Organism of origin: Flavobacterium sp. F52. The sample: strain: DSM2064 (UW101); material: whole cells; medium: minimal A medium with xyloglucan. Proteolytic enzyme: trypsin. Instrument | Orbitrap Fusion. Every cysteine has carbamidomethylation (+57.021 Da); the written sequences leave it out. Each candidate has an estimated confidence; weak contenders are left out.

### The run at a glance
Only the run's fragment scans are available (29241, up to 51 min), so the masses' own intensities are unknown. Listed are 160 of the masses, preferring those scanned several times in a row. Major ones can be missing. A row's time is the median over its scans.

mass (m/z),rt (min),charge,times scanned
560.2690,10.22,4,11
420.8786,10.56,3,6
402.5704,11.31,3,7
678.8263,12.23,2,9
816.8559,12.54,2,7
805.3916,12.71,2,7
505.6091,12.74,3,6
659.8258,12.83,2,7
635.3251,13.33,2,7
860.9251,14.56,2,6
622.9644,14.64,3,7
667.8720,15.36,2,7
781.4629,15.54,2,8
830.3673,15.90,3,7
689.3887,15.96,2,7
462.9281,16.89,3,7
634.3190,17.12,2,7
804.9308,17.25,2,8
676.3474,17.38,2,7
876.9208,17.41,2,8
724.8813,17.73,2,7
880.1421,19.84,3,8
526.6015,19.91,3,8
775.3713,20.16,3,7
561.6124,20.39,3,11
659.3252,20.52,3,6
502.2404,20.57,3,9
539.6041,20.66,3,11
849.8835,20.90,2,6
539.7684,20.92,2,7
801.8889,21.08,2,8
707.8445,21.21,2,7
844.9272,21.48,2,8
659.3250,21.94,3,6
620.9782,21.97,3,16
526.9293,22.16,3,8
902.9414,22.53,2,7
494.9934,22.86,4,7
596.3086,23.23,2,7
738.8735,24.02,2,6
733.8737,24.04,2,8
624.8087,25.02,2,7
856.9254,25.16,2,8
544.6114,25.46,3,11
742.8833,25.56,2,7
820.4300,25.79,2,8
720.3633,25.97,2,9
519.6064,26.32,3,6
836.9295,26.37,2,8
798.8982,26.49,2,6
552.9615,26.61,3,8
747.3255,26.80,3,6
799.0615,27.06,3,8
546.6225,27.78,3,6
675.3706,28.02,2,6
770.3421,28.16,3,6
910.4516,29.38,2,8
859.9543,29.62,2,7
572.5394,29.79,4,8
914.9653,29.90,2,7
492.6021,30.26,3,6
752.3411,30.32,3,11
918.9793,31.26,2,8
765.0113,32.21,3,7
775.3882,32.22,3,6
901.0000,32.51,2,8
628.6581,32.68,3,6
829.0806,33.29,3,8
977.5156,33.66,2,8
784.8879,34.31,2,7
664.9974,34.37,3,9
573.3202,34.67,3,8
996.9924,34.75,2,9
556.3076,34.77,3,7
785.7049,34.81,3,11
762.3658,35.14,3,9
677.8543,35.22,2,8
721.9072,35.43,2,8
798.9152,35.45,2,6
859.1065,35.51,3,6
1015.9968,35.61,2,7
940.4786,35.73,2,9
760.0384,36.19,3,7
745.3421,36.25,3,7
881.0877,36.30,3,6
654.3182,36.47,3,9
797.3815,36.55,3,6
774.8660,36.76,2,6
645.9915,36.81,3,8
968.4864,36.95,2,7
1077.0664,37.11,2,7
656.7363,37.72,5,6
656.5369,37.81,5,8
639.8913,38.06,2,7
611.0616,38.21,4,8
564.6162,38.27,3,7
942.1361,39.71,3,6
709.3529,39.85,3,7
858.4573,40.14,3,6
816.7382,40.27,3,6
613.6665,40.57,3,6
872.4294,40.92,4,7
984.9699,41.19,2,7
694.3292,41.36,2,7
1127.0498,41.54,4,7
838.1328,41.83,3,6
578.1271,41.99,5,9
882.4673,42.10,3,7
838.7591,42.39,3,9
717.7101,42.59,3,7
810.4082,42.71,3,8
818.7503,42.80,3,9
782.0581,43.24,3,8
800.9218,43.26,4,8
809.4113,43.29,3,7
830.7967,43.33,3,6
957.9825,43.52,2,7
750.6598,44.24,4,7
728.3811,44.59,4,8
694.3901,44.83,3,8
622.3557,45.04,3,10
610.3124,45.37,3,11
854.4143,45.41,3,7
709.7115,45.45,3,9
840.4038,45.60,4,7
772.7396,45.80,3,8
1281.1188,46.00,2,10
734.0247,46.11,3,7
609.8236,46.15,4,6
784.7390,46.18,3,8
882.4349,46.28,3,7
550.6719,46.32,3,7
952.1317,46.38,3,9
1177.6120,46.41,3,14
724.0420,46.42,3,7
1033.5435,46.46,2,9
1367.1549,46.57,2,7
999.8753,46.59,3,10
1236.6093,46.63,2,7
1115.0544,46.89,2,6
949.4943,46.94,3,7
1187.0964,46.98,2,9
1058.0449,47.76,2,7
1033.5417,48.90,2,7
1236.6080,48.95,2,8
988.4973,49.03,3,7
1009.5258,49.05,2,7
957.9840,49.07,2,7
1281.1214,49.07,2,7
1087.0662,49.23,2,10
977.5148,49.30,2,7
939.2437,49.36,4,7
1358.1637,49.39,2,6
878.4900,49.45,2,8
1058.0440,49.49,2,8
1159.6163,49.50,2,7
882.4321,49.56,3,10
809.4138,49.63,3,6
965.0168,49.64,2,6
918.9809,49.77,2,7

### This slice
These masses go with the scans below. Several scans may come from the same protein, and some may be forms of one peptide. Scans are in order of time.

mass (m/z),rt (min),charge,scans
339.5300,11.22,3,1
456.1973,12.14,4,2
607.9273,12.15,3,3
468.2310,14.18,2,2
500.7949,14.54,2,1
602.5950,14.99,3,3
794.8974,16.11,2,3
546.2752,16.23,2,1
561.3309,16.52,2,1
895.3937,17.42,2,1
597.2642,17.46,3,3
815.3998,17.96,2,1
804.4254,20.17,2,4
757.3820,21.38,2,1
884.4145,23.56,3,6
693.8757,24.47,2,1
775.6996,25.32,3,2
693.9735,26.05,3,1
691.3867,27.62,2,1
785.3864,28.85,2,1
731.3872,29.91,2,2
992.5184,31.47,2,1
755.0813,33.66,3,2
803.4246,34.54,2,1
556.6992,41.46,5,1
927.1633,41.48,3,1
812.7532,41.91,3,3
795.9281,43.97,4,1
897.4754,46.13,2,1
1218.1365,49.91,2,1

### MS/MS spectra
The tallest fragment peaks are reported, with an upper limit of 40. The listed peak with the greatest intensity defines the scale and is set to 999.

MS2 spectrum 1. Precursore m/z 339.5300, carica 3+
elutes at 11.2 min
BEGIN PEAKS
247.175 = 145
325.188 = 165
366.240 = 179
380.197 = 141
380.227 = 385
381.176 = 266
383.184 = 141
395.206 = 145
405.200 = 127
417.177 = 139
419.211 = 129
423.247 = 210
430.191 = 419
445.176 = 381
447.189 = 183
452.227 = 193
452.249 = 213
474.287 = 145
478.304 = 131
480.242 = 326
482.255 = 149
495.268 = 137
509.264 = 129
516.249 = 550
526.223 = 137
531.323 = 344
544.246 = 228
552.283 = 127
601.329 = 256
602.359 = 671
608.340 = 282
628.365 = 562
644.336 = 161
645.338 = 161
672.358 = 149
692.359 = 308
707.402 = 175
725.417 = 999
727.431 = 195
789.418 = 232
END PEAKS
Proposed sequence: VKPAM(+15.99)EVVK
Estimated probability: 90%
Identified fragments: 474.287 y4, 692.359 y6, 789.418 y7, 395.206 y7²⁺, 628.365 y6-CH4SO, 725.417 y7-CH4SO, 608.340 b6-CH4SO

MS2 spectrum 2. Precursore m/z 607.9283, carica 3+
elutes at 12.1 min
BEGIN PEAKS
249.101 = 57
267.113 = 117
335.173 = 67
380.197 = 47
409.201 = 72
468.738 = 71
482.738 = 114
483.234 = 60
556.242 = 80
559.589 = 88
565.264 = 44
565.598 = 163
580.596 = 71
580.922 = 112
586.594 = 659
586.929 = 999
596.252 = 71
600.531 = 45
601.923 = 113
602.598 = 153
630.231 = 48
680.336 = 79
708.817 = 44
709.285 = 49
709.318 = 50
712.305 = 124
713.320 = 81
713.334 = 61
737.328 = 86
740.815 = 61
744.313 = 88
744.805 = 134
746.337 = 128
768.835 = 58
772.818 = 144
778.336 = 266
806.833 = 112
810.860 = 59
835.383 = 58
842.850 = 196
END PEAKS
Proposed sequence: HELKGDHFM(+15.99)M(+15.99)NDGMK
Estimated probability: 98%
Identified fragments: 335.173 y3, 778.336 y13²⁺, 842.850 y14²⁺, 267.113 b2, 380.197 b3, 680.336 b6, 409.201 b7²⁺, 482.738 b8²⁺, 556.242 b9²⁺, 744.313 b12²⁺, 772.818 b13²⁺, 746.337 y13-CH4SO²⁺, 810.860 y14-CH4SO²⁺, 249.101 b2-H2O, 586.594 p-CH4SO³⁺, 601.923 p-H2O³⁺, 586.929 p-CH4SO³⁺ isotope

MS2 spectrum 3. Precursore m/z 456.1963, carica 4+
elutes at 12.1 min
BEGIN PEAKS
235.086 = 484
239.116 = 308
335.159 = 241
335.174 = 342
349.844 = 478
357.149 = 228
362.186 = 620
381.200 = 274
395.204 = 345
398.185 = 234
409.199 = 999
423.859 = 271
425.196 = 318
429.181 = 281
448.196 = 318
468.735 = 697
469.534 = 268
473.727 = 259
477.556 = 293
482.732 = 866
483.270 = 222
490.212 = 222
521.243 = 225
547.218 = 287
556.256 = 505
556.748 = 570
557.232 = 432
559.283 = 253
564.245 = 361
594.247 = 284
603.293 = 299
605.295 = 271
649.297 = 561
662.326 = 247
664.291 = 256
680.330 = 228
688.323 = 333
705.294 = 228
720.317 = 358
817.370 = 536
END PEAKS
Same neutral mass as scan 2, in a different charge state and at about the same time. Shared peaks include scan 2's b6, b7²⁺, b8²⁺ and y3.
Proposed sequence: HELKGDHFM(+15.99)M(+15.99)NDGMK
Estimated probability: 90%
Identified fragments: 335.174 y3, 564.245 y5, 680.330 b6, 409.199 b7²⁺, 482.732 b8²⁺, 556.256 b9²⁺, 547.218 y5-NH3, 362.186 b3-H2O, 662.326 b6-H2O, 473.727 b8-H2O²⁺, 239.116 a2

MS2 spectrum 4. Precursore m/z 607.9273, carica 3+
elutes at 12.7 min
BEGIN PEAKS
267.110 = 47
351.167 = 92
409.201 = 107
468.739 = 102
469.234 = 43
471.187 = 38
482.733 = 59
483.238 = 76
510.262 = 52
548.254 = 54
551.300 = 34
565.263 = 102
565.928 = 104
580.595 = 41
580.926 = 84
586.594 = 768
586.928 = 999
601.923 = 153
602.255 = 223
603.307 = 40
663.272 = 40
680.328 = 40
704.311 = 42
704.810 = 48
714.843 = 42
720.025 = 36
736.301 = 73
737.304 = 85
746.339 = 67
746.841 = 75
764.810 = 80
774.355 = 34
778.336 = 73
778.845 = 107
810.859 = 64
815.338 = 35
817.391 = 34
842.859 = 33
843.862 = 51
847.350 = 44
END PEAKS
Same precursor as scan 2. A modification may sit on another residue here, which would move the fragments between the two sites. Shared peaks include that scan's b2, b6, b7²⁺, b8²⁺, y13²⁺ and y14²⁺.
Proposed sequence: HELKGDHFMM(+15.99)NDGM(+15.99)K
Estimated probability: 85%
Runners-up: HELKGDHFM(+15.99)MNDGM(+15.99)K, probability 10%
The doubt is over which residue is modified.
Identified fragments (best match): 351.167 y3, 778.336 y13²⁺, 842.859 y14²⁺, 267.110 b2, 680.328 b6, 817.391 b7, 409.201 b7²⁺, 482.733 b8²⁺, 548.254 b9²⁺, 736.301 b12²⁺, 764.810 b13²⁺, 663.272 y6-CH4SO, 746.339 y13-CH4SO²⁺, 810.859 y14-CH4SO²⁺, 586.594 p-CH4SO³⁺, 601.923 p-H2O³⁺, 602.255 p-NH3³⁺, 586.928 p-CH4SO³⁺ isotope, 746.841 y13-CH4SO²⁺ isotope, 778.845 y13²⁺ isotope

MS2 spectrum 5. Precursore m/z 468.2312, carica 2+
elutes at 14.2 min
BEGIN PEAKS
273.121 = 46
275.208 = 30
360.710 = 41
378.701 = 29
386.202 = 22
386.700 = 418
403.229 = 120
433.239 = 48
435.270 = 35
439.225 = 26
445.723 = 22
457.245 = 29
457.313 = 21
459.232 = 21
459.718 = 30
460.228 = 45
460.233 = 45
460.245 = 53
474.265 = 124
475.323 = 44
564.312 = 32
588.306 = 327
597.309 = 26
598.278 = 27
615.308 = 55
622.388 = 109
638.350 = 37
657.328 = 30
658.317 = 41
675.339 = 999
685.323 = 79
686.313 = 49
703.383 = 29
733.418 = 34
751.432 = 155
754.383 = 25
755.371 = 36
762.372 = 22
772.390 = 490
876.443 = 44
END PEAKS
Proposed sequence: YPSNAIDR
Estimated probability: 99%
Identified fragments: 403.229 y3, 474.265 y4, 588.306 y5, 675.339 y6, 772.390 y7, 386.700 y7²⁺, 273.121 y2-NH3, 386.202 y3-NH3, 457.245 y4-NH3, 657.328 y6-H2O, 658.317 y6-NH3, 754.383 y7-H2O, 755.371 y7-NH3, 459.718 p-NH3²⁺, 598.278 int PSNAID

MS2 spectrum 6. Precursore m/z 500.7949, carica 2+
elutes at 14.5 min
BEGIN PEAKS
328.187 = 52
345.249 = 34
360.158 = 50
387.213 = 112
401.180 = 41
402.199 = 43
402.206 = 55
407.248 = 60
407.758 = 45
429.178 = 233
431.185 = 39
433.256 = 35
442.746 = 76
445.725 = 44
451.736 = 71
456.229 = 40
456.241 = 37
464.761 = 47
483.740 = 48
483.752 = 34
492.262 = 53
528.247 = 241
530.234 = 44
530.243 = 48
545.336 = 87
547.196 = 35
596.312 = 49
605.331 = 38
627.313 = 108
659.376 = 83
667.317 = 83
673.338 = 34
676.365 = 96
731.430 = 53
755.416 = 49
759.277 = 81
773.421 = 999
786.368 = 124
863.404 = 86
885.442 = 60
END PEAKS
Against scan 1, the neutral mass is about 15.99 Da lighter. Shifted by that mass, divided by the ion's charge: that scan's y6 to 676.365, y7 to 773.421, y7²⁺ to 387.213.
Proposed sequence: VKPAMEVVK
Estimated probability: 99%
Identified fragments: 345.249 y3, 605.331 y5, 676.365 y6, 773.421 y7, 387.213 y7²⁺, 755.416 b7, 442.746 y8-NH3²⁺, 328.187 int EVV, 360.158 int MEV, 429.178 int PAME, 528.247 int PAMEV, 627.313 int PAMEVV

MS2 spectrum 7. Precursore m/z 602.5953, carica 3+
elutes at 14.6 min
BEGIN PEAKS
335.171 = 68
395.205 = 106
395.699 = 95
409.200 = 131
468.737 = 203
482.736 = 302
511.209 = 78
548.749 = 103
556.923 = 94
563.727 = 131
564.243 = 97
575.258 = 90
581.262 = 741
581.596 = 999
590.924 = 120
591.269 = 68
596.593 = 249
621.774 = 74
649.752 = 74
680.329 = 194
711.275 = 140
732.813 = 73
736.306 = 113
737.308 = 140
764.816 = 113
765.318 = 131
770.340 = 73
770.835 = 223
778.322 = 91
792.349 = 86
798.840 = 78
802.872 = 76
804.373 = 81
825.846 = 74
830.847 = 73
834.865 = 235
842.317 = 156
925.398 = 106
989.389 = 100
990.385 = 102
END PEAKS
Compared with scan 3, the neutral mass is about 15.99 Da lighter. Shared peaks include that scan's b6, b7²⁺, b8²⁺, y3 and y5.
Proposed sequence: HELKGDHFMM(+15.99)NDGMK
Estimated probability: 95%
Identified fragments: 335.171 y3, 564.243 y5, 711.275 y6, 842.317 y7, 989.389 y8, 563.727 y9²⁺, 649.752 y11²⁺, 770.340 y13²⁺, 834.865 y14²⁺, 680.329 b6, 409.200 b7²⁺, 482.736 b8²⁺, 621.774 b10²⁺, 736.306 b12²⁺, 764.816 b13²⁺, 778.322 y7-CH4SO, 825.846 y14-H2O²⁺, 581.262 p-CH4SO³⁺, 596.593 p-H2O³⁺, 581.596 p-CH4SO³⁺ isotope, 765.318 b13²⁺ isotope, 990.385 y8 isotope

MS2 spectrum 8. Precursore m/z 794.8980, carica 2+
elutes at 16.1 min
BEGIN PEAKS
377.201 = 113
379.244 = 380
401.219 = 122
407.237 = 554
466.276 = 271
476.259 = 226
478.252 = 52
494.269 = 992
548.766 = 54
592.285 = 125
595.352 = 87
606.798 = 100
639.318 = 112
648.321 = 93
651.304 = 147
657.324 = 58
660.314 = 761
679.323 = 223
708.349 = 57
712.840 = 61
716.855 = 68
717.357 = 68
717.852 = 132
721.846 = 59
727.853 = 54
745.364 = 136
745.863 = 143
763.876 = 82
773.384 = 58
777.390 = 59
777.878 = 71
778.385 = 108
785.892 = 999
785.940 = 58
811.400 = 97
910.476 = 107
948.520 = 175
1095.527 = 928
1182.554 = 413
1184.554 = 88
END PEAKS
Proposed sequence: VGLHSPGYVSNTTEK
Estimated probability: 99%
Identified fragments: 377.201 y3, 478.252 y4, 592.285 y5, 679.323 y6, 778.385 y7, 1095.527 y10, 1182.554 y11, 660.314 y12²⁺, 716.855 y13²⁺, 745.364 y14²⁺, 407.237 b4, 494.269 b5, 811.400 b8, 910.476 b9, 606.798 b12²⁺, 657.324 b13²⁺, 721.846 b14²⁺, 651.304 y12-H2O²⁺, 708.349 y13-NH3²⁺, 476.259 b5-H2O, 648.321 b13-H2O²⁺, 712.840 b14-H2O²⁺, 379.244 a4, 466.276 a5, 785.892 p-H2O²⁺, 717.357 y13²⁺ isotope, 745.863 y14²⁺ isotope

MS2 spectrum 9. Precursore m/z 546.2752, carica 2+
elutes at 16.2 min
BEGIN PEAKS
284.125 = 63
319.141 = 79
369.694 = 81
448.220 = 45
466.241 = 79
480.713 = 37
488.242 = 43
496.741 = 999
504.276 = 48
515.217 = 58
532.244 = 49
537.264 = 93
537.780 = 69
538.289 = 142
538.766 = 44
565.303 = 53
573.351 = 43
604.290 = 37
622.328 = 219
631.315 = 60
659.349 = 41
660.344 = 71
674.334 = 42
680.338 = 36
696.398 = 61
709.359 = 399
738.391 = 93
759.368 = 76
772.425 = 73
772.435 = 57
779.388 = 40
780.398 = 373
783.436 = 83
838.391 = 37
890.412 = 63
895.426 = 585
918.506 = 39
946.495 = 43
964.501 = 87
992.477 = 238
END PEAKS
Proposed sequence: VPDASGVYQR
Estimated probability: 99%
Identified fragments: 466.241 y3, 565.303 y4, 622.328 y5, 709.359 y6, 780.398 y7, 895.426 y8, 448.220 y8²⁺, 992.477 y9, 496.741 y9²⁺, 537.264 p-H2O²⁺, 284.125 int PDA

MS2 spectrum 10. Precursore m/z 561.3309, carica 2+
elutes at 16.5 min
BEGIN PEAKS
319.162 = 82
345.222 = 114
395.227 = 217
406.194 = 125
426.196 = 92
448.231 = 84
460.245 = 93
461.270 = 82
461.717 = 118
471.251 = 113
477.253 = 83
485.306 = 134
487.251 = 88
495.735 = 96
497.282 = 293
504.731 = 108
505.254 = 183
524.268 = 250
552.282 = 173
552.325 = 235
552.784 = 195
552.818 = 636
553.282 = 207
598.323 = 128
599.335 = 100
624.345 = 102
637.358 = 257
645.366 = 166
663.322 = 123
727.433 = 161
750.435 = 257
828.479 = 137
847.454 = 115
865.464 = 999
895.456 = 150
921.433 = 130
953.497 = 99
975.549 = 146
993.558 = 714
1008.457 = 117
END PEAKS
Proposed sequence: KKDIIETFK
Estimated probability: 99%
Protein: Hpt domain-containing protein (BB050_02580, A0A1G5I0S7, Flavobacterium anhuiense)
Identified fragments: 395.227 y3, 524.268 y4, 637.358 y5, 750.435 y6, 865.464 y7, 993.558 y8, 497.282 y8²⁺, 485.306 b4, 727.433 b6, 828.479 b7, 975.549 b8, 847.454 y7-H2O, 552.325 p-H2O²⁺, 552.818 p-NH3²⁺

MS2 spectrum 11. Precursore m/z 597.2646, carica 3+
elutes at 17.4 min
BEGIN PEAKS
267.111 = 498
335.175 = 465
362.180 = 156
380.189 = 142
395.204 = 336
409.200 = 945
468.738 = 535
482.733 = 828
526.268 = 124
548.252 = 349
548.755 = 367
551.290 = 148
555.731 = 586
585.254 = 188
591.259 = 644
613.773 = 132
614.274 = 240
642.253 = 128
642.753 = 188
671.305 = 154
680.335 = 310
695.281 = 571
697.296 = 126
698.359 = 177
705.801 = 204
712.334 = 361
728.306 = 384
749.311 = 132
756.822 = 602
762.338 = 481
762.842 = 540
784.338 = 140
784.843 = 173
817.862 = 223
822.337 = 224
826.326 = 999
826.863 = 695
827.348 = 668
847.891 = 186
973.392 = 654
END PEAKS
Against scan 7, the neutral mass is about 15.99 Da lighter. Shared peaks include that scan's b6, b7²⁺, b8²⁺ and y3. Shifted by that mass, divided by the ion's charge: that scan's b10²⁺ to 613.773, b12²⁺ to 728.306, b13²⁺ to 756.822, y6 to 695.281, y7 to 826.326.
Proposed sequence: HELKGDHFMMNDGMK
Estimated probability: 99%
Identified fragments: 335.175 y3, 695.281 y6, 826.326 y7, 973.392 y8, 555.731 y9²⁺, 705.801 y12²⁺, 762.338 y13²⁺, 826.863 y14²⁺, 267.111 b2, 380.189 b3, 680.335 b6, 409.200 b7²⁺, 482.733 b8²⁺, 548.252 b9²⁺, 613.773 b10²⁺, 728.306 b12²⁺, 756.822 b13²⁺, 822.337 b14²⁺, 697.296 y12-NH3²⁺, 817.862 y14-H2O²⁺, 362.180 b3-H2O, 591.259 p-H2O³⁺, 548.755 b9²⁺ isotope, 762.842 y13²⁺ isotope

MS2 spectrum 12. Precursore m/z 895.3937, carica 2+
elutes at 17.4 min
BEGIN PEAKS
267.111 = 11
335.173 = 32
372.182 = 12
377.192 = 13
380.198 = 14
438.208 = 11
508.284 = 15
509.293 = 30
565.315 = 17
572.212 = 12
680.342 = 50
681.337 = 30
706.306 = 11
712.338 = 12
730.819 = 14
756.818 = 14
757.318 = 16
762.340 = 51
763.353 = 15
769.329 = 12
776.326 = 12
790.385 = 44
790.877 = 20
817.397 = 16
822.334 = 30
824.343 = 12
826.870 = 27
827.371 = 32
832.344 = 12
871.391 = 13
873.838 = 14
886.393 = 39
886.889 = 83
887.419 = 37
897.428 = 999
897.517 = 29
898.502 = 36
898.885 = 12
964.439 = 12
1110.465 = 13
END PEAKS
The same neutral mass as scan 11, at another charge and at about the same time. Recurring here: that scan's b2, b3, b6, b13²⁺, b14²⁺, y3, y13²⁺ and y14²⁺.
Proposed sequence: HELKGDHFMMNDGMK
Estimated probability: 99%
Identified fragments: 335.173 y3, 1110.465 y9, 762.340 y13²⁺, 826.870 y14²⁺, 267.111 b2, 380.198 b3, 508.284 b4, 565.315 b5, 680.342 b6, 817.397 b7, 756.818 b13²⁺, 822.334 b14²⁺, 886.393 p-H2O²⁺, 886.889 p-NH3²⁺, 757.318 b13²⁺ isotope, 827.371 y14²⁺ isotope

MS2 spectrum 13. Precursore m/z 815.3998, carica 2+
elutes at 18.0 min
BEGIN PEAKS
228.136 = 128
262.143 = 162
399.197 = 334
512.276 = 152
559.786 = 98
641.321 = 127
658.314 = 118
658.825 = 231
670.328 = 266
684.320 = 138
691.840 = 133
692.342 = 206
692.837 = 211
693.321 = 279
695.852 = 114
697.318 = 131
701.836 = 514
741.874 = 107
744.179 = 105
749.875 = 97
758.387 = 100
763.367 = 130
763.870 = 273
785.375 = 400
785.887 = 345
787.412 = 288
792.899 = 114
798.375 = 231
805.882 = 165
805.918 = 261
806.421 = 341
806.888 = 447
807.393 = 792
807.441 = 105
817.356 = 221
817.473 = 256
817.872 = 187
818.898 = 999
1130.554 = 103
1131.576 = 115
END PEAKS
Proposed sequence: NLSGQNTQQFIHDK
Estimated probability: 99%
Identified fragments: 262.143 y2, 399.197 y3, 512.276 y4, 787.412 y6, 1130.554 y9, 658.314 y11²⁺, 701.836 y12²⁺, 758.387 y13²⁺, 228.136 b2, 692.837 y12-H2O²⁺, 693.321 y12-NH3²⁺, 749.875 y13-NH3²⁺, 697.318 b7-H2O, 806.888 p-NH3²⁺, 807.393 p-NH3²⁺ isotope

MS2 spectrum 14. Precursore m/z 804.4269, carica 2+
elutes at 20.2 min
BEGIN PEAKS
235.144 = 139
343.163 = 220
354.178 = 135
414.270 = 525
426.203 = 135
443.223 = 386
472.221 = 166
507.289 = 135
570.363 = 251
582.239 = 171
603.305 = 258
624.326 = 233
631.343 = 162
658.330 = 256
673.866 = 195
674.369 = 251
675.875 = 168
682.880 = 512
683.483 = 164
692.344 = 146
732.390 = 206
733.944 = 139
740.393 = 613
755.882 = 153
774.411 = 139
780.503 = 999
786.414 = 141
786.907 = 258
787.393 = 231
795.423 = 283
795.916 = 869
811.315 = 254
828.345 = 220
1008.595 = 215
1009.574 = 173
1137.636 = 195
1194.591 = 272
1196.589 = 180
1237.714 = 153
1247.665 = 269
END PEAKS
Proposed sequence: GADQVENNPLRPGLK
Estimated probability: 99%
Identified fragments: 414.270 y4, 570.363 y5, 780.503 y7, 1008.595 y9, 1137.636 y10, 682.880 y12²⁺, 740.393 y13²⁺, 828.345 b8, 1194.591 b11, 674.369 y12-NH3²⁺, 811.315 b8-NH3, 795.423 p-H2O²⁺, 795.916 p-NH3²⁺

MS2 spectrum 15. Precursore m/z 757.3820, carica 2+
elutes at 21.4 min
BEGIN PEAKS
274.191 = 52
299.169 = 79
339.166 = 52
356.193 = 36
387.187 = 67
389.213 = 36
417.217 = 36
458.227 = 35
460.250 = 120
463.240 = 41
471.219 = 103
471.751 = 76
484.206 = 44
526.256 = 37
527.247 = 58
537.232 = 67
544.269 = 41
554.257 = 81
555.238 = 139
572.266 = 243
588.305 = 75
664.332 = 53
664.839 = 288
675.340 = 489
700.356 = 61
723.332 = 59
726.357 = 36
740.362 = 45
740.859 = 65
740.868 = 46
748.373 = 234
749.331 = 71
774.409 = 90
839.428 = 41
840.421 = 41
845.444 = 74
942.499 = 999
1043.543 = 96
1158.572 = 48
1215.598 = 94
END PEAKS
Proposed sequence: ANLGDTPAVSQADVR
Estimated probability: 99%
Identified fragments: 274.191 y2, 389.213 y3, 460.250 y4, 588.305 y5, 675.340 y6, 774.409 y7, 845.444 y8, 942.499 y9, 471.751 y9²⁺, 1043.543 y10, 1158.572 y11, 1215.598 y12, 664.839 y13²⁺, 299.169 b3, 356.193 b4, 471.219 b5, 572.266 b6, 740.362 b8, 839.428 b9, 463.240 y9-NH3²⁺, 339.166 b4-NH3, 554.257 b6-H2O, 555.238 b6-NH3, 723.332 b8-NH3, 544.269 a6, 748.373 p-H2O²⁺, 387.187 int LGDT

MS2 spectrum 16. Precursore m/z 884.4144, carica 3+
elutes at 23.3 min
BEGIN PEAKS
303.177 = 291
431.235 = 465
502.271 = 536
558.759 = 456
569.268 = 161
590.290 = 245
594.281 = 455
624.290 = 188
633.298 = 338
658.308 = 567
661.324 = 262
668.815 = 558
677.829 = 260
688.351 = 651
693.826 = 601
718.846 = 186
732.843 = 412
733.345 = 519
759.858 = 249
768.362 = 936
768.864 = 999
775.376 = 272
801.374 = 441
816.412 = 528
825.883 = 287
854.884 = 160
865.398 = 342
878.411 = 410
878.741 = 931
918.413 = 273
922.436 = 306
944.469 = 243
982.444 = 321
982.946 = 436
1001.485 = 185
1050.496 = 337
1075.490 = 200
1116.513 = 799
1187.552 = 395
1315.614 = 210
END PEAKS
Proposed sequence: not identified

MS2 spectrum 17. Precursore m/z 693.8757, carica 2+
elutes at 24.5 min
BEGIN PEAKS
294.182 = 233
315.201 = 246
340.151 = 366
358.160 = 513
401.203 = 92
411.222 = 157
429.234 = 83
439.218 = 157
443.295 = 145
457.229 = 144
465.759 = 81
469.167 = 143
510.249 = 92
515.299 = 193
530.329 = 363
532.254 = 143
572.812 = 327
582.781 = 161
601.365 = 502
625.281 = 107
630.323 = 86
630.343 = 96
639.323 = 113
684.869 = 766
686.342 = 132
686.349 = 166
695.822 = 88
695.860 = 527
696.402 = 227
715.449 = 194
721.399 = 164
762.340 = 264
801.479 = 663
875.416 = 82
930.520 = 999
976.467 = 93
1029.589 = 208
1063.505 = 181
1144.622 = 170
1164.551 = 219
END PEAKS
Proposed sequence: ELDVESLASKPAK
Estimated probability: 99%
Identified fragments: 315.201 y3, 443.295 y4, 530.329 y5, 601.365 y6, 801.479 y8, 930.520 y9, 465.759 y9²⁺, 1029.589 y10, 515.299 y10²⁺, 1144.622 y11, 572.812 y11²⁺, 358.160 b3, 457.229 b4, 340.151 b3-H2O, 439.218 b4-H2O, 429.234 a4, 684.869 p-H2O²⁺, 401.203 int ESLA

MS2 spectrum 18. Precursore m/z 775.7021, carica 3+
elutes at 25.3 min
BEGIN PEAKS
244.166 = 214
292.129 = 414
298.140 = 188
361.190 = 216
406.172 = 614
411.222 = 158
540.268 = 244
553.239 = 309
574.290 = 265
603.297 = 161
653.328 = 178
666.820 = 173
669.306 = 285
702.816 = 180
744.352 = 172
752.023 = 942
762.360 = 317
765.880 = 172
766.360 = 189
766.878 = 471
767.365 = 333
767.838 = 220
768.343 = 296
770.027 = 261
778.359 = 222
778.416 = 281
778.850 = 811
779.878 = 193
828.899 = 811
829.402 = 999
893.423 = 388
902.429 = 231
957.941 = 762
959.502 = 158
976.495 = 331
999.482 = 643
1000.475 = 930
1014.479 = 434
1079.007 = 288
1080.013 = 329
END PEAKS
Proposed sequence: APEIEEPEVNEEVEKTEEPK
Estimated probability: 90%
Identified fragments: 244.166 y2, 603.297 y5, 959.502 y8, 828.899 y14²⁺, 893.423 y15²⁺, 957.941 y16²⁺, 1014.479 y17²⁺, 1079.007 y18²⁺, 752.023 y19³⁺, 298.140 b3, 411.222 b4, 540.268 b5, 669.306 b6, 766.360 b7, 770.027 p-NH3³⁺, 829.402 y14²⁺ isotope
Likely co-fragmented peptide: YQNFPNDVNVGER [z=2] - 292.129 b2, 406.172 b3, 553.239 b4, 574.290 y5, 902.429 y8, 999.482 y9

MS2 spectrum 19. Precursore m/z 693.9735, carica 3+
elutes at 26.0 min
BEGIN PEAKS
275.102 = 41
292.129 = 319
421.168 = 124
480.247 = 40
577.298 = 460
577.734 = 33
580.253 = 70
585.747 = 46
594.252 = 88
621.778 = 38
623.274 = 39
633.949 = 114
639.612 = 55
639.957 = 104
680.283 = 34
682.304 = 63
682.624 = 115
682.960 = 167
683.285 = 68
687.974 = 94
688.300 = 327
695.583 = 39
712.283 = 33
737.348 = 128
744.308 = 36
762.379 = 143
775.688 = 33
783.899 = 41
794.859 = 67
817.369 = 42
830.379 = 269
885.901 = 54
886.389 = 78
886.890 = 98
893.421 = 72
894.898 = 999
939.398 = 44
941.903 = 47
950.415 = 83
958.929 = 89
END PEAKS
Proposed sequence: YQEADYKGTMMGQPFEGK
Estimated probability: 99%
Identified fragments: 480.247 y4, 577.298 y5, 762.379 y7, 893.421 y8, 737.348 y13²⁺, 794.859 y14²⁺, 830.379 y15²⁺, 894.898 y16²⁺, 958.929 y17²⁺, 292.129 b2, 421.168 b3, 594.252 b10²⁺, 885.901 y16-H2O²⁺, 886.389 y16-NH3²⁺, 950.415 y17-NH3²⁺, 275.102 b2-NH3, 585.747 b10-NH3²⁺, 687.974 p-H2O³⁺, 688.300 p-NH3³⁺, 886.890 y16-NH3²⁺ isotope

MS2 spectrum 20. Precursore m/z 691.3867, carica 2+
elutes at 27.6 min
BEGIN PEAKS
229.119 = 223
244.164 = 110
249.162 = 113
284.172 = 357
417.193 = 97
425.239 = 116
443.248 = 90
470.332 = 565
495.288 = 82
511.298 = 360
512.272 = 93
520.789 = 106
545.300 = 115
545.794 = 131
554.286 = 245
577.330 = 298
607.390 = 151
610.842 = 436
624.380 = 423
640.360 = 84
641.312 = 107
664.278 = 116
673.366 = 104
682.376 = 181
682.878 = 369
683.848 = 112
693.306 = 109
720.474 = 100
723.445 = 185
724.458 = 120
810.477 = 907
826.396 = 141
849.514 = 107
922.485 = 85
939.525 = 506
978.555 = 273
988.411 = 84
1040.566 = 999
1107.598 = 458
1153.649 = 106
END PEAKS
Proposed sequence: EVITESVINLHK
Estimated probability: 99%
Identified fragments: 284.172 y2, 511.298 y4, 624.380 y5, 723.445 y6, 810.477 y7, 939.525 y8, 1040.566 y9, 520.789 y9²⁺, 1153.649 y10, 577.330 y10²⁺, 229.119 b2, 443.248 b4, 922.485 y8-NH3, 512.272 y9-NH3²⁺, 425.239 b4-H2O, 554.286 b5-H2O, 641.312 b6-H2O, 682.376 p-H2O²⁺, 682.878 p-NH3²⁺, 417.193 int TESV
Likely co-fragmented peptide: YIEEEIHPILK [z=2] - 470.332 y4, 607.390 y5, 664.278 b5, 720.474 y6, 849.514 y7, 978.555 y8, 1107.598 y9

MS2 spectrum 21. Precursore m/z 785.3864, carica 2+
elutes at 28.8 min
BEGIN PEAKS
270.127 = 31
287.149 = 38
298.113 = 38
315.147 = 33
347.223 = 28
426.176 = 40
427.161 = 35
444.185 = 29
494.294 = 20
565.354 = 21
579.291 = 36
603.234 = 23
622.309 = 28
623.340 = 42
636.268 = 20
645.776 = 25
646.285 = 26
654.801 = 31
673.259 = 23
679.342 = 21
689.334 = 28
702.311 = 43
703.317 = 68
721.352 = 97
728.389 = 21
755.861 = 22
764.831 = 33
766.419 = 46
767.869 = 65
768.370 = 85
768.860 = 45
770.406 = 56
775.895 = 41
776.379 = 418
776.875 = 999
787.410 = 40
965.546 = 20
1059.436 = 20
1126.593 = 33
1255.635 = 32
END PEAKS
Proposed sequence: QWENNKFEFTVK
Estimated probability: 99%
Identified fragments: 347.223 y3, 494.294 y4, 623.340 y5, 770.406 y6, 1126.593 y9, 1255.635 y10, 721.352 y11²⁺, 315.147 b2, 444.185 b3, 298.113 b2-NH3, 426.176 b3-H2O, 427.161 b3-NH3, 1059.436 b8-NH3, 703.317 b11-H2O²⁺, 287.149 a2, 776.379 p-H2O²⁺, 776.875 p-NH3²⁺

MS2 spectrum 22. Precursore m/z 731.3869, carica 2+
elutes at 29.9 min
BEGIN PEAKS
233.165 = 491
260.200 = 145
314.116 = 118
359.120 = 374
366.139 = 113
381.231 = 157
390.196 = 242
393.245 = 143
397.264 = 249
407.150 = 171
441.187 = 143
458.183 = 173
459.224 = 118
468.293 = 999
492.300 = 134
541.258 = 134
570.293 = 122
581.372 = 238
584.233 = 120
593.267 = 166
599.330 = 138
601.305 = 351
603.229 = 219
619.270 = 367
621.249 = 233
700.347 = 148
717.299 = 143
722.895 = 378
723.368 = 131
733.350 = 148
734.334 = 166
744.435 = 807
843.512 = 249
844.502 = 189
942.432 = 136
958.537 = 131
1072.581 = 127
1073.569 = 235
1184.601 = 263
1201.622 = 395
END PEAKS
Proposed sequence: FIENDVYIAHLK
Estimated probability: 99%
Protein: Signal transduction histidine kinase LytS (NU08_1589, A0A444W067, Flavobacterium anhuiense)
Identified fragments: 260.200 y2, 468.293 y4, 581.372 y5, 744.435 y6, 843.512 y7, 958.537 y8, 1072.581 y9, 1201.622 y10, 601.305 y10²⁺, 390.196 b3, 619.270 b5, 1184.601 y10-NH3, 233.165 a2, 359.120 int END

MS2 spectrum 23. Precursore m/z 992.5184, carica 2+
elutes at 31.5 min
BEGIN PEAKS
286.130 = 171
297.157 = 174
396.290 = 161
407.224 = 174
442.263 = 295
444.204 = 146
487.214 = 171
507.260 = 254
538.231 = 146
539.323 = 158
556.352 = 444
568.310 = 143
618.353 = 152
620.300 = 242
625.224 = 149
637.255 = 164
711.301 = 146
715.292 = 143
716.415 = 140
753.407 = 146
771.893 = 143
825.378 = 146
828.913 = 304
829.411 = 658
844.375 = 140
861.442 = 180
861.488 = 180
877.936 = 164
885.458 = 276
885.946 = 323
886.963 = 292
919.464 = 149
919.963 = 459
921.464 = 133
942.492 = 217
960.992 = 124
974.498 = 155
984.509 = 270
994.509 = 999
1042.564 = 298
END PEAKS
Proposed sequence: TLLNITDGNLASHSSALEK
Estimated probability: 90%
Protein: Transcriptional regulator (BB050_02282, A0A1G5JEN4, Flavobacterium anhuiense)
Identified fragments: 1042.564 y10, 771.893 y15²⁺, 828.913 y16²⁺, 885.458 y17²⁺, 442.263 b4, 942.492 b9, 919.464 b18²⁺, 753.407 b7-H2O

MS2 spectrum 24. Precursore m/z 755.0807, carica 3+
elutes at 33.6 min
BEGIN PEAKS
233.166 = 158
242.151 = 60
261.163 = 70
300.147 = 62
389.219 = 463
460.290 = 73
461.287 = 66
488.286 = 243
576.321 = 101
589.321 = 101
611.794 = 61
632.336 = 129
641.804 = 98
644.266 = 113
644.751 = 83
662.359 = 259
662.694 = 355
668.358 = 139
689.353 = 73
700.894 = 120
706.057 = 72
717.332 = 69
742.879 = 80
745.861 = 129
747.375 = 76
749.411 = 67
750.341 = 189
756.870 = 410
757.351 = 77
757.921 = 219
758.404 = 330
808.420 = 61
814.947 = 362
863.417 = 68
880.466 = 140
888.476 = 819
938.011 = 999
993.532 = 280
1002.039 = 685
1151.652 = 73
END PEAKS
Proposed sequence: FIQVFIDNVQVDKKEEIAK
Estimated probability: 90%
Identified fragments: 589.321 y5, 700.894 y12²⁺, 758.404 y13²⁺, 814.947 y14²⁺, 888.476 y15²⁺, 938.011 y16²⁺, 1002.039 y17²⁺, 706.057 y18³⁺, 261.163 b2, 389.219 b3, 488.286 b4, 993.532 y17-NH3²⁺, 233.166 a2, 460.290 a4, 749.411 p-NH3³⁺, 242.151 int IQ

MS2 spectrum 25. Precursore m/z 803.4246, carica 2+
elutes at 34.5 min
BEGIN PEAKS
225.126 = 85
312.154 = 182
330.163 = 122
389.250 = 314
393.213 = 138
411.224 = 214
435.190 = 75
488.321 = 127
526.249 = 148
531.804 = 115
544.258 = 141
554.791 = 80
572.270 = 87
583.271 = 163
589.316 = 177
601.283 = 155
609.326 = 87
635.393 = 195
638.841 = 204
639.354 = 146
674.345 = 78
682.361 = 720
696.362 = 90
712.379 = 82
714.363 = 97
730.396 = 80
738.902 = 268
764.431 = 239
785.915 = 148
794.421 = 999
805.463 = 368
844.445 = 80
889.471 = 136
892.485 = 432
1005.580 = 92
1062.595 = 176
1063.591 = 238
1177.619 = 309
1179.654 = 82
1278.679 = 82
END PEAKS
Proposed sequence: ELSVDGIQEFVNKK
Estimated probability: 99%
Identified fragments: 389.250 y3, 488.321 y4, 635.393 y5, 764.431 y6, 892.485 y7, 1005.580 y8, 1062.595 y9, 531.804 y9²⁺, 1177.619 y10, 589.316 y10²⁺, 638.841 y11²⁺, 682.361 y12²⁺, 738.902 y13²⁺, 330.163 b3, 544.258 b5, 601.283 b6, 714.363 b7, 730.396 y13-NH3²⁺, 225.126 b2-H2O, 312.154 b3-H2O, 411.224 b4-H2O, 526.249 b5-H2O, 583.271 b6-H2O, 696.362 b7-H2O, 794.421 p-H2O²⁺

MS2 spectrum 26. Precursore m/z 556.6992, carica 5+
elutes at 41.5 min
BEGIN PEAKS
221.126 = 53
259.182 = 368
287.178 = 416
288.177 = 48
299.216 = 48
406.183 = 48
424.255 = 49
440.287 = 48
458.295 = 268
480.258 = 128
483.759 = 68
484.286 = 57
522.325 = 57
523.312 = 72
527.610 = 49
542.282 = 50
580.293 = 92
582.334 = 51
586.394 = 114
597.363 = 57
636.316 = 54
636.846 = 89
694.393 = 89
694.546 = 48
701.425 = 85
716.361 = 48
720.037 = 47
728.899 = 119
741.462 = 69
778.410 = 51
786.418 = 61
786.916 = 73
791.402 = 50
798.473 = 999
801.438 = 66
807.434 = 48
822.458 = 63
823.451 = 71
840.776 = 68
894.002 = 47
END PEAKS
Proposed sequence: IFTFLDKETIDALIAEHQTAPHLR
Estimated probability: 90%
Identified fragments: 522.325 y4, 694.393 y6, 822.458 y7, 480.258 y8²⁺, 580.293 y10²⁺, 636.846 y11²⁺, 728.899 y13²⁺, 786.418 y14²⁺, 720.037 y19³⁺, 786.916 y14²⁺ isotope

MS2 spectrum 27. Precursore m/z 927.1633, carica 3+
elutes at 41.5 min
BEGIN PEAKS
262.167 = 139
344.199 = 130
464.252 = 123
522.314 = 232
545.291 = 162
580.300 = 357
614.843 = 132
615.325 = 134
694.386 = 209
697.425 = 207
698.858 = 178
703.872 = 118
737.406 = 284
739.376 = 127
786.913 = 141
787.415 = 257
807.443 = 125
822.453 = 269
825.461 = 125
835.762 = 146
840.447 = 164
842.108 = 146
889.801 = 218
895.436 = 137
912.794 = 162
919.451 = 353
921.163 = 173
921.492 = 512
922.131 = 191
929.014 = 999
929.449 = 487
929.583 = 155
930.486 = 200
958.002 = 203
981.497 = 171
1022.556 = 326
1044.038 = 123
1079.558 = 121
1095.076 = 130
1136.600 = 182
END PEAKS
Same neutral mass as scan 26, at another charge and at about the same time. Recurring here: scan 26's y4, y6, y7 and y10²⁺.
Proposed sequence: IFTFLDKETIDALIAEHQTAPHLR
Estimated probability: 90%
Identified fragments: 522.314 y4, 694.386 y6, 822.453 y7, 580.300 y10²⁺, 958.002 y17²⁺, 1079.558 y19²⁺, 840.447 y22³⁺, 344.199 b3-H2O, 921.163 p-H2O³⁺, 921.492 p-NH3³⁺

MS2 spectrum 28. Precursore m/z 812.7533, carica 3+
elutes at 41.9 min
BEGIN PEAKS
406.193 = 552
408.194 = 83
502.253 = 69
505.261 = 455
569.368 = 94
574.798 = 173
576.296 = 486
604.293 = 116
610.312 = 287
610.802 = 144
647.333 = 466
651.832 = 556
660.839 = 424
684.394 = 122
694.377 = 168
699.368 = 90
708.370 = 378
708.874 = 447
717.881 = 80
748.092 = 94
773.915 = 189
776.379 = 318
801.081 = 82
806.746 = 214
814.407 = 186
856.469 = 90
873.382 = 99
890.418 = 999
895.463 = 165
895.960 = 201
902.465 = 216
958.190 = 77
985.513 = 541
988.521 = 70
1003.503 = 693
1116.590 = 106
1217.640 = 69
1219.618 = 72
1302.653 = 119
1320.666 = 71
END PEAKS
Proposed sequence: KVDLLDATEYATILNEAAVN(+0.98)SGK
Estimated probability: 95%
Identified fragments: 406.193 y4, 505.261 y5, 576.296 y6, 647.333 y7, 776.379 y8, 890.418 y9, 1003.503 y10, 502.253 y10²⁺, 1116.590 y11, 1217.640 y12, 569.368 b5, 684.394 b6, 856.469 b8, 985.513 b9, 574.798 b10²⁺, 1219.618 b11, 610.312 b11²⁺, 1320.666 b12, 660.839 b12²⁺, 773.915 b14²⁺, 895.463 b16²⁺, 873.382 y9-NH3, 1302.653 b12-H2O, 651.832 b12-H2O²⁺, 708.370 b13-H2O²⁺, 708.874 b13-NH3²⁺, 806.746 p-H2O³⁺, 895.960 b16²⁺ isotope

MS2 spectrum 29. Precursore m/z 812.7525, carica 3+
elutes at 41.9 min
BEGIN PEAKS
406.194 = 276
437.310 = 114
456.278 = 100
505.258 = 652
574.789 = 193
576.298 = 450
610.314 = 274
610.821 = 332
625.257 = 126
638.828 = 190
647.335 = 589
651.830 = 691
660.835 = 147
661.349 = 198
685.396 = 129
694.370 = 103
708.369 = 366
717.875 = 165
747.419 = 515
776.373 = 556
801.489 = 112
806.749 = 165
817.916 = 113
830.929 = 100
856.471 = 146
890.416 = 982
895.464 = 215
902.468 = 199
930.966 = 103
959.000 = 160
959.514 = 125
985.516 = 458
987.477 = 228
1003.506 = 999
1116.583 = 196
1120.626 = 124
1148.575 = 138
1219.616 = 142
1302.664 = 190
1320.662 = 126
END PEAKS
Same precursor as scan 28 and at about the same time. Recurring here: scan 28's y4, y5, y6, y7, y8, y9, y10 and y11.
Proposed sequence: KVDLLDATEYATILNEAAVN(+0.98)SGK
Estimated probability: 95%
Identified fragments: 406.194 y4, 505.258 y5, 576.298 y6, 647.335 y7, 776.373 y8, 890.416 y9, 1003.506 y10, 1116.583 y11, 456.278 b4, 856.471 b8, 985.516 b9, 1148.575 b10, 574.789 b10²⁺, 1219.616 b11, 610.314 b11²⁺, 1320.662 b12, 660.835 b12²⁺, 830.929 b15²⁺, 895.464 b16²⁺, 930.966 b17²⁺, 1302.664 b12-H2O, 651.830 b12-H2O²⁺, 708.369 b13-H2O²⁺, 806.749 p-H2O³⁺, 610.821 b11²⁺ isotope

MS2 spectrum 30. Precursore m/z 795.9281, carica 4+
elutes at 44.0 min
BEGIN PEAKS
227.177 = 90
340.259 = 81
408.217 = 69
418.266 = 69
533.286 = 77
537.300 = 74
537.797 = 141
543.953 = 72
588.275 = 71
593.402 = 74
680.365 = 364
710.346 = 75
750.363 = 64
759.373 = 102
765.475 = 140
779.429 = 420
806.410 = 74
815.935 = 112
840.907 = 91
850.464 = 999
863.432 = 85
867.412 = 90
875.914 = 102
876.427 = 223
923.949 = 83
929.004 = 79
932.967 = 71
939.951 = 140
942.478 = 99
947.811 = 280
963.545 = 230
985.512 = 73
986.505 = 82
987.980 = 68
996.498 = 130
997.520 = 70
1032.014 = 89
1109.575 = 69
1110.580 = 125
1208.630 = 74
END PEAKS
Proposed sequence: IILPVGATPTDYNKFPQYAQIAVFDIASK
Estimated probability: 90%
Identified fragments: 418.266 y4, 533.286 y5, 680.365 y6, 779.429 y7, 850.464 y8, 963.545 y9, 1208.630 y21²⁺, 863.432 y23³⁺, 947.811 y26³⁺, 985.512 y27³⁺, 227.177 b2, 340.259 b3, 593.402 b6, 765.475 b8, 815.935 b15²⁺, 1109.575 b20²⁺, 537.300 y10-H2O²⁺, 537.797 y10-NH3²⁺, 588.275 int PQYAQ

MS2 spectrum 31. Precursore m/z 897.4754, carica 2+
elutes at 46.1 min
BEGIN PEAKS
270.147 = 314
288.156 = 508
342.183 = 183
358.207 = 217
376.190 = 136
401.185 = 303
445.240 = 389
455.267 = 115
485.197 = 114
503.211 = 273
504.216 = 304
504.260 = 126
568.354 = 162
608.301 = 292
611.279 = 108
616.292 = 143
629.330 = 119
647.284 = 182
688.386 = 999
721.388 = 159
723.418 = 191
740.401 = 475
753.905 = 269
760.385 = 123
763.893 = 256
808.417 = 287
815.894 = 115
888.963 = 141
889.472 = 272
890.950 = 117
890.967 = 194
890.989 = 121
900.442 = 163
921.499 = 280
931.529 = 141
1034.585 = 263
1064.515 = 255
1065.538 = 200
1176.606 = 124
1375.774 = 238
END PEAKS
Proposed sequence: SLSMPMLILSLYSPNK
Estimated probability: 99%
Identified fragments: 358.207 y3, 445.240 y4, 608.301 y5, 721.388 y6, 808.417 y7, 921.499 y8, 1034.585 y9, 1375.774 y12, 688.386 y12²⁺, 753.905 y13²⁺, 288.156 b3, 647.284 b6, 760.385 b7, 270.147 b3-H2O, 401.185 b4-H2O, 888.963 p-NH3²⁺, 342.183 int PML, 455.267 int PMLI, 568.354 int PMLIL, 889.472 p-NH3²⁺ isotope

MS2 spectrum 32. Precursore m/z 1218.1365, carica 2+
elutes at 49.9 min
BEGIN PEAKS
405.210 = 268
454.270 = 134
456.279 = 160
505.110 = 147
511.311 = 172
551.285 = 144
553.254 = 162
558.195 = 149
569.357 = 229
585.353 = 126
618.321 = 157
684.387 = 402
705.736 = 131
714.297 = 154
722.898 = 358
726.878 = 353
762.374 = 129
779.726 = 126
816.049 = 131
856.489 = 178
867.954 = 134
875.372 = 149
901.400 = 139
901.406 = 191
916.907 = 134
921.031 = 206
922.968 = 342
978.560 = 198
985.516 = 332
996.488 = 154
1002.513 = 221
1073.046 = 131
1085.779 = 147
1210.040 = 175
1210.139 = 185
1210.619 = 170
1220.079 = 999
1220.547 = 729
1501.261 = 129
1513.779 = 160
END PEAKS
Against scan 29, the neutral mass is about 0.98 Da lighter. Recurring here: that scan's b4, b8 and b9. Moved by the same mass: scan 29's y4 to 405.210, y10 to 1002.513.
Proposed sequence: KVDLLDATEYATILNEAAVNSGK
Estimated probability: 90%
Identified fragments: 405.210 y4, 1002.513 y10, 456.279 b4, 569.357 b5, 684.387 b6, 856.489 b8, 985.516 b9, 1073.046 b20²⁺

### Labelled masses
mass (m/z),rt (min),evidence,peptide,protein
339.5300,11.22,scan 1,VKPAM(+15.99)EVVK,-
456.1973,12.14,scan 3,HELKGDHFM(+15.99)M(+15.99)NDGMK,-
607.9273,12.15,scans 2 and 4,HELKGDHFM(+15.99)M(+15.99)NDGMK,-
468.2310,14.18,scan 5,YPSNAIDR,-
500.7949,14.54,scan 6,VKPAMEVVK,-
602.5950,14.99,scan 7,HELKGDHFMM(+15.99)NDGMK,-
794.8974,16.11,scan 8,VGLHSPGYVSNTTEK,-
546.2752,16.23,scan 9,VPDASGVYQR,-
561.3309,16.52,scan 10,KKDIIETFK,Hpt domain-containing protein (A0A1G5I0S7)
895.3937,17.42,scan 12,HELKGDHFMMNDGMK,-
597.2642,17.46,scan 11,HELKGDHFMMNDGMK,-
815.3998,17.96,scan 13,NLSGQNTQQFIHDK,-
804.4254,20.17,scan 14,GADQVENNPLRPGLK,-
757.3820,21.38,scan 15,ANLGDTPAVSQADVR,-
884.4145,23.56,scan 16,not assigned,-
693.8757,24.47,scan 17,ELDVESLASKPAK,-
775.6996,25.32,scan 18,APEIEEPEVNEEVEKTEEPK,-
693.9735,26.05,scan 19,YQEADYKGTMMGQPFEGK,-
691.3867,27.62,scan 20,EVITESVINLHK,-
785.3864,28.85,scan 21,QWENNKFEFTVK,-
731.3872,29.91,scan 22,FIENDVYIAHLK,Signal transduction histidine kinase LytS (A0A444W067)
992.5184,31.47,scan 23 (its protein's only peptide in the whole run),TLLNITDGNLASHSSALEK,Transcriptional regulator (A0A1G5JEN4) (rests on one peptide)
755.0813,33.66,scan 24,FIQVFIDNVQVDKKEEIAK,-
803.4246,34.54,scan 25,ELSVDGIQEFVNKK,-
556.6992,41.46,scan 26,IFTFLDKETIDALIAEHQTAPHLR,-
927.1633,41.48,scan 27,IFTFLDKETIDALIAEHQTAPHLR,-
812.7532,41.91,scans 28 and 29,KVDLLDATEYATILNEAAVN(+0.98)SGK,-
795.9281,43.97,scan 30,IILPVGATPTDYNKFPQYAQIAVFDIASK,-
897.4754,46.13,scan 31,SLSMPMLILSLYSPNK,-
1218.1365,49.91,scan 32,KVDLLDATEYATILNEAAVNSGK,-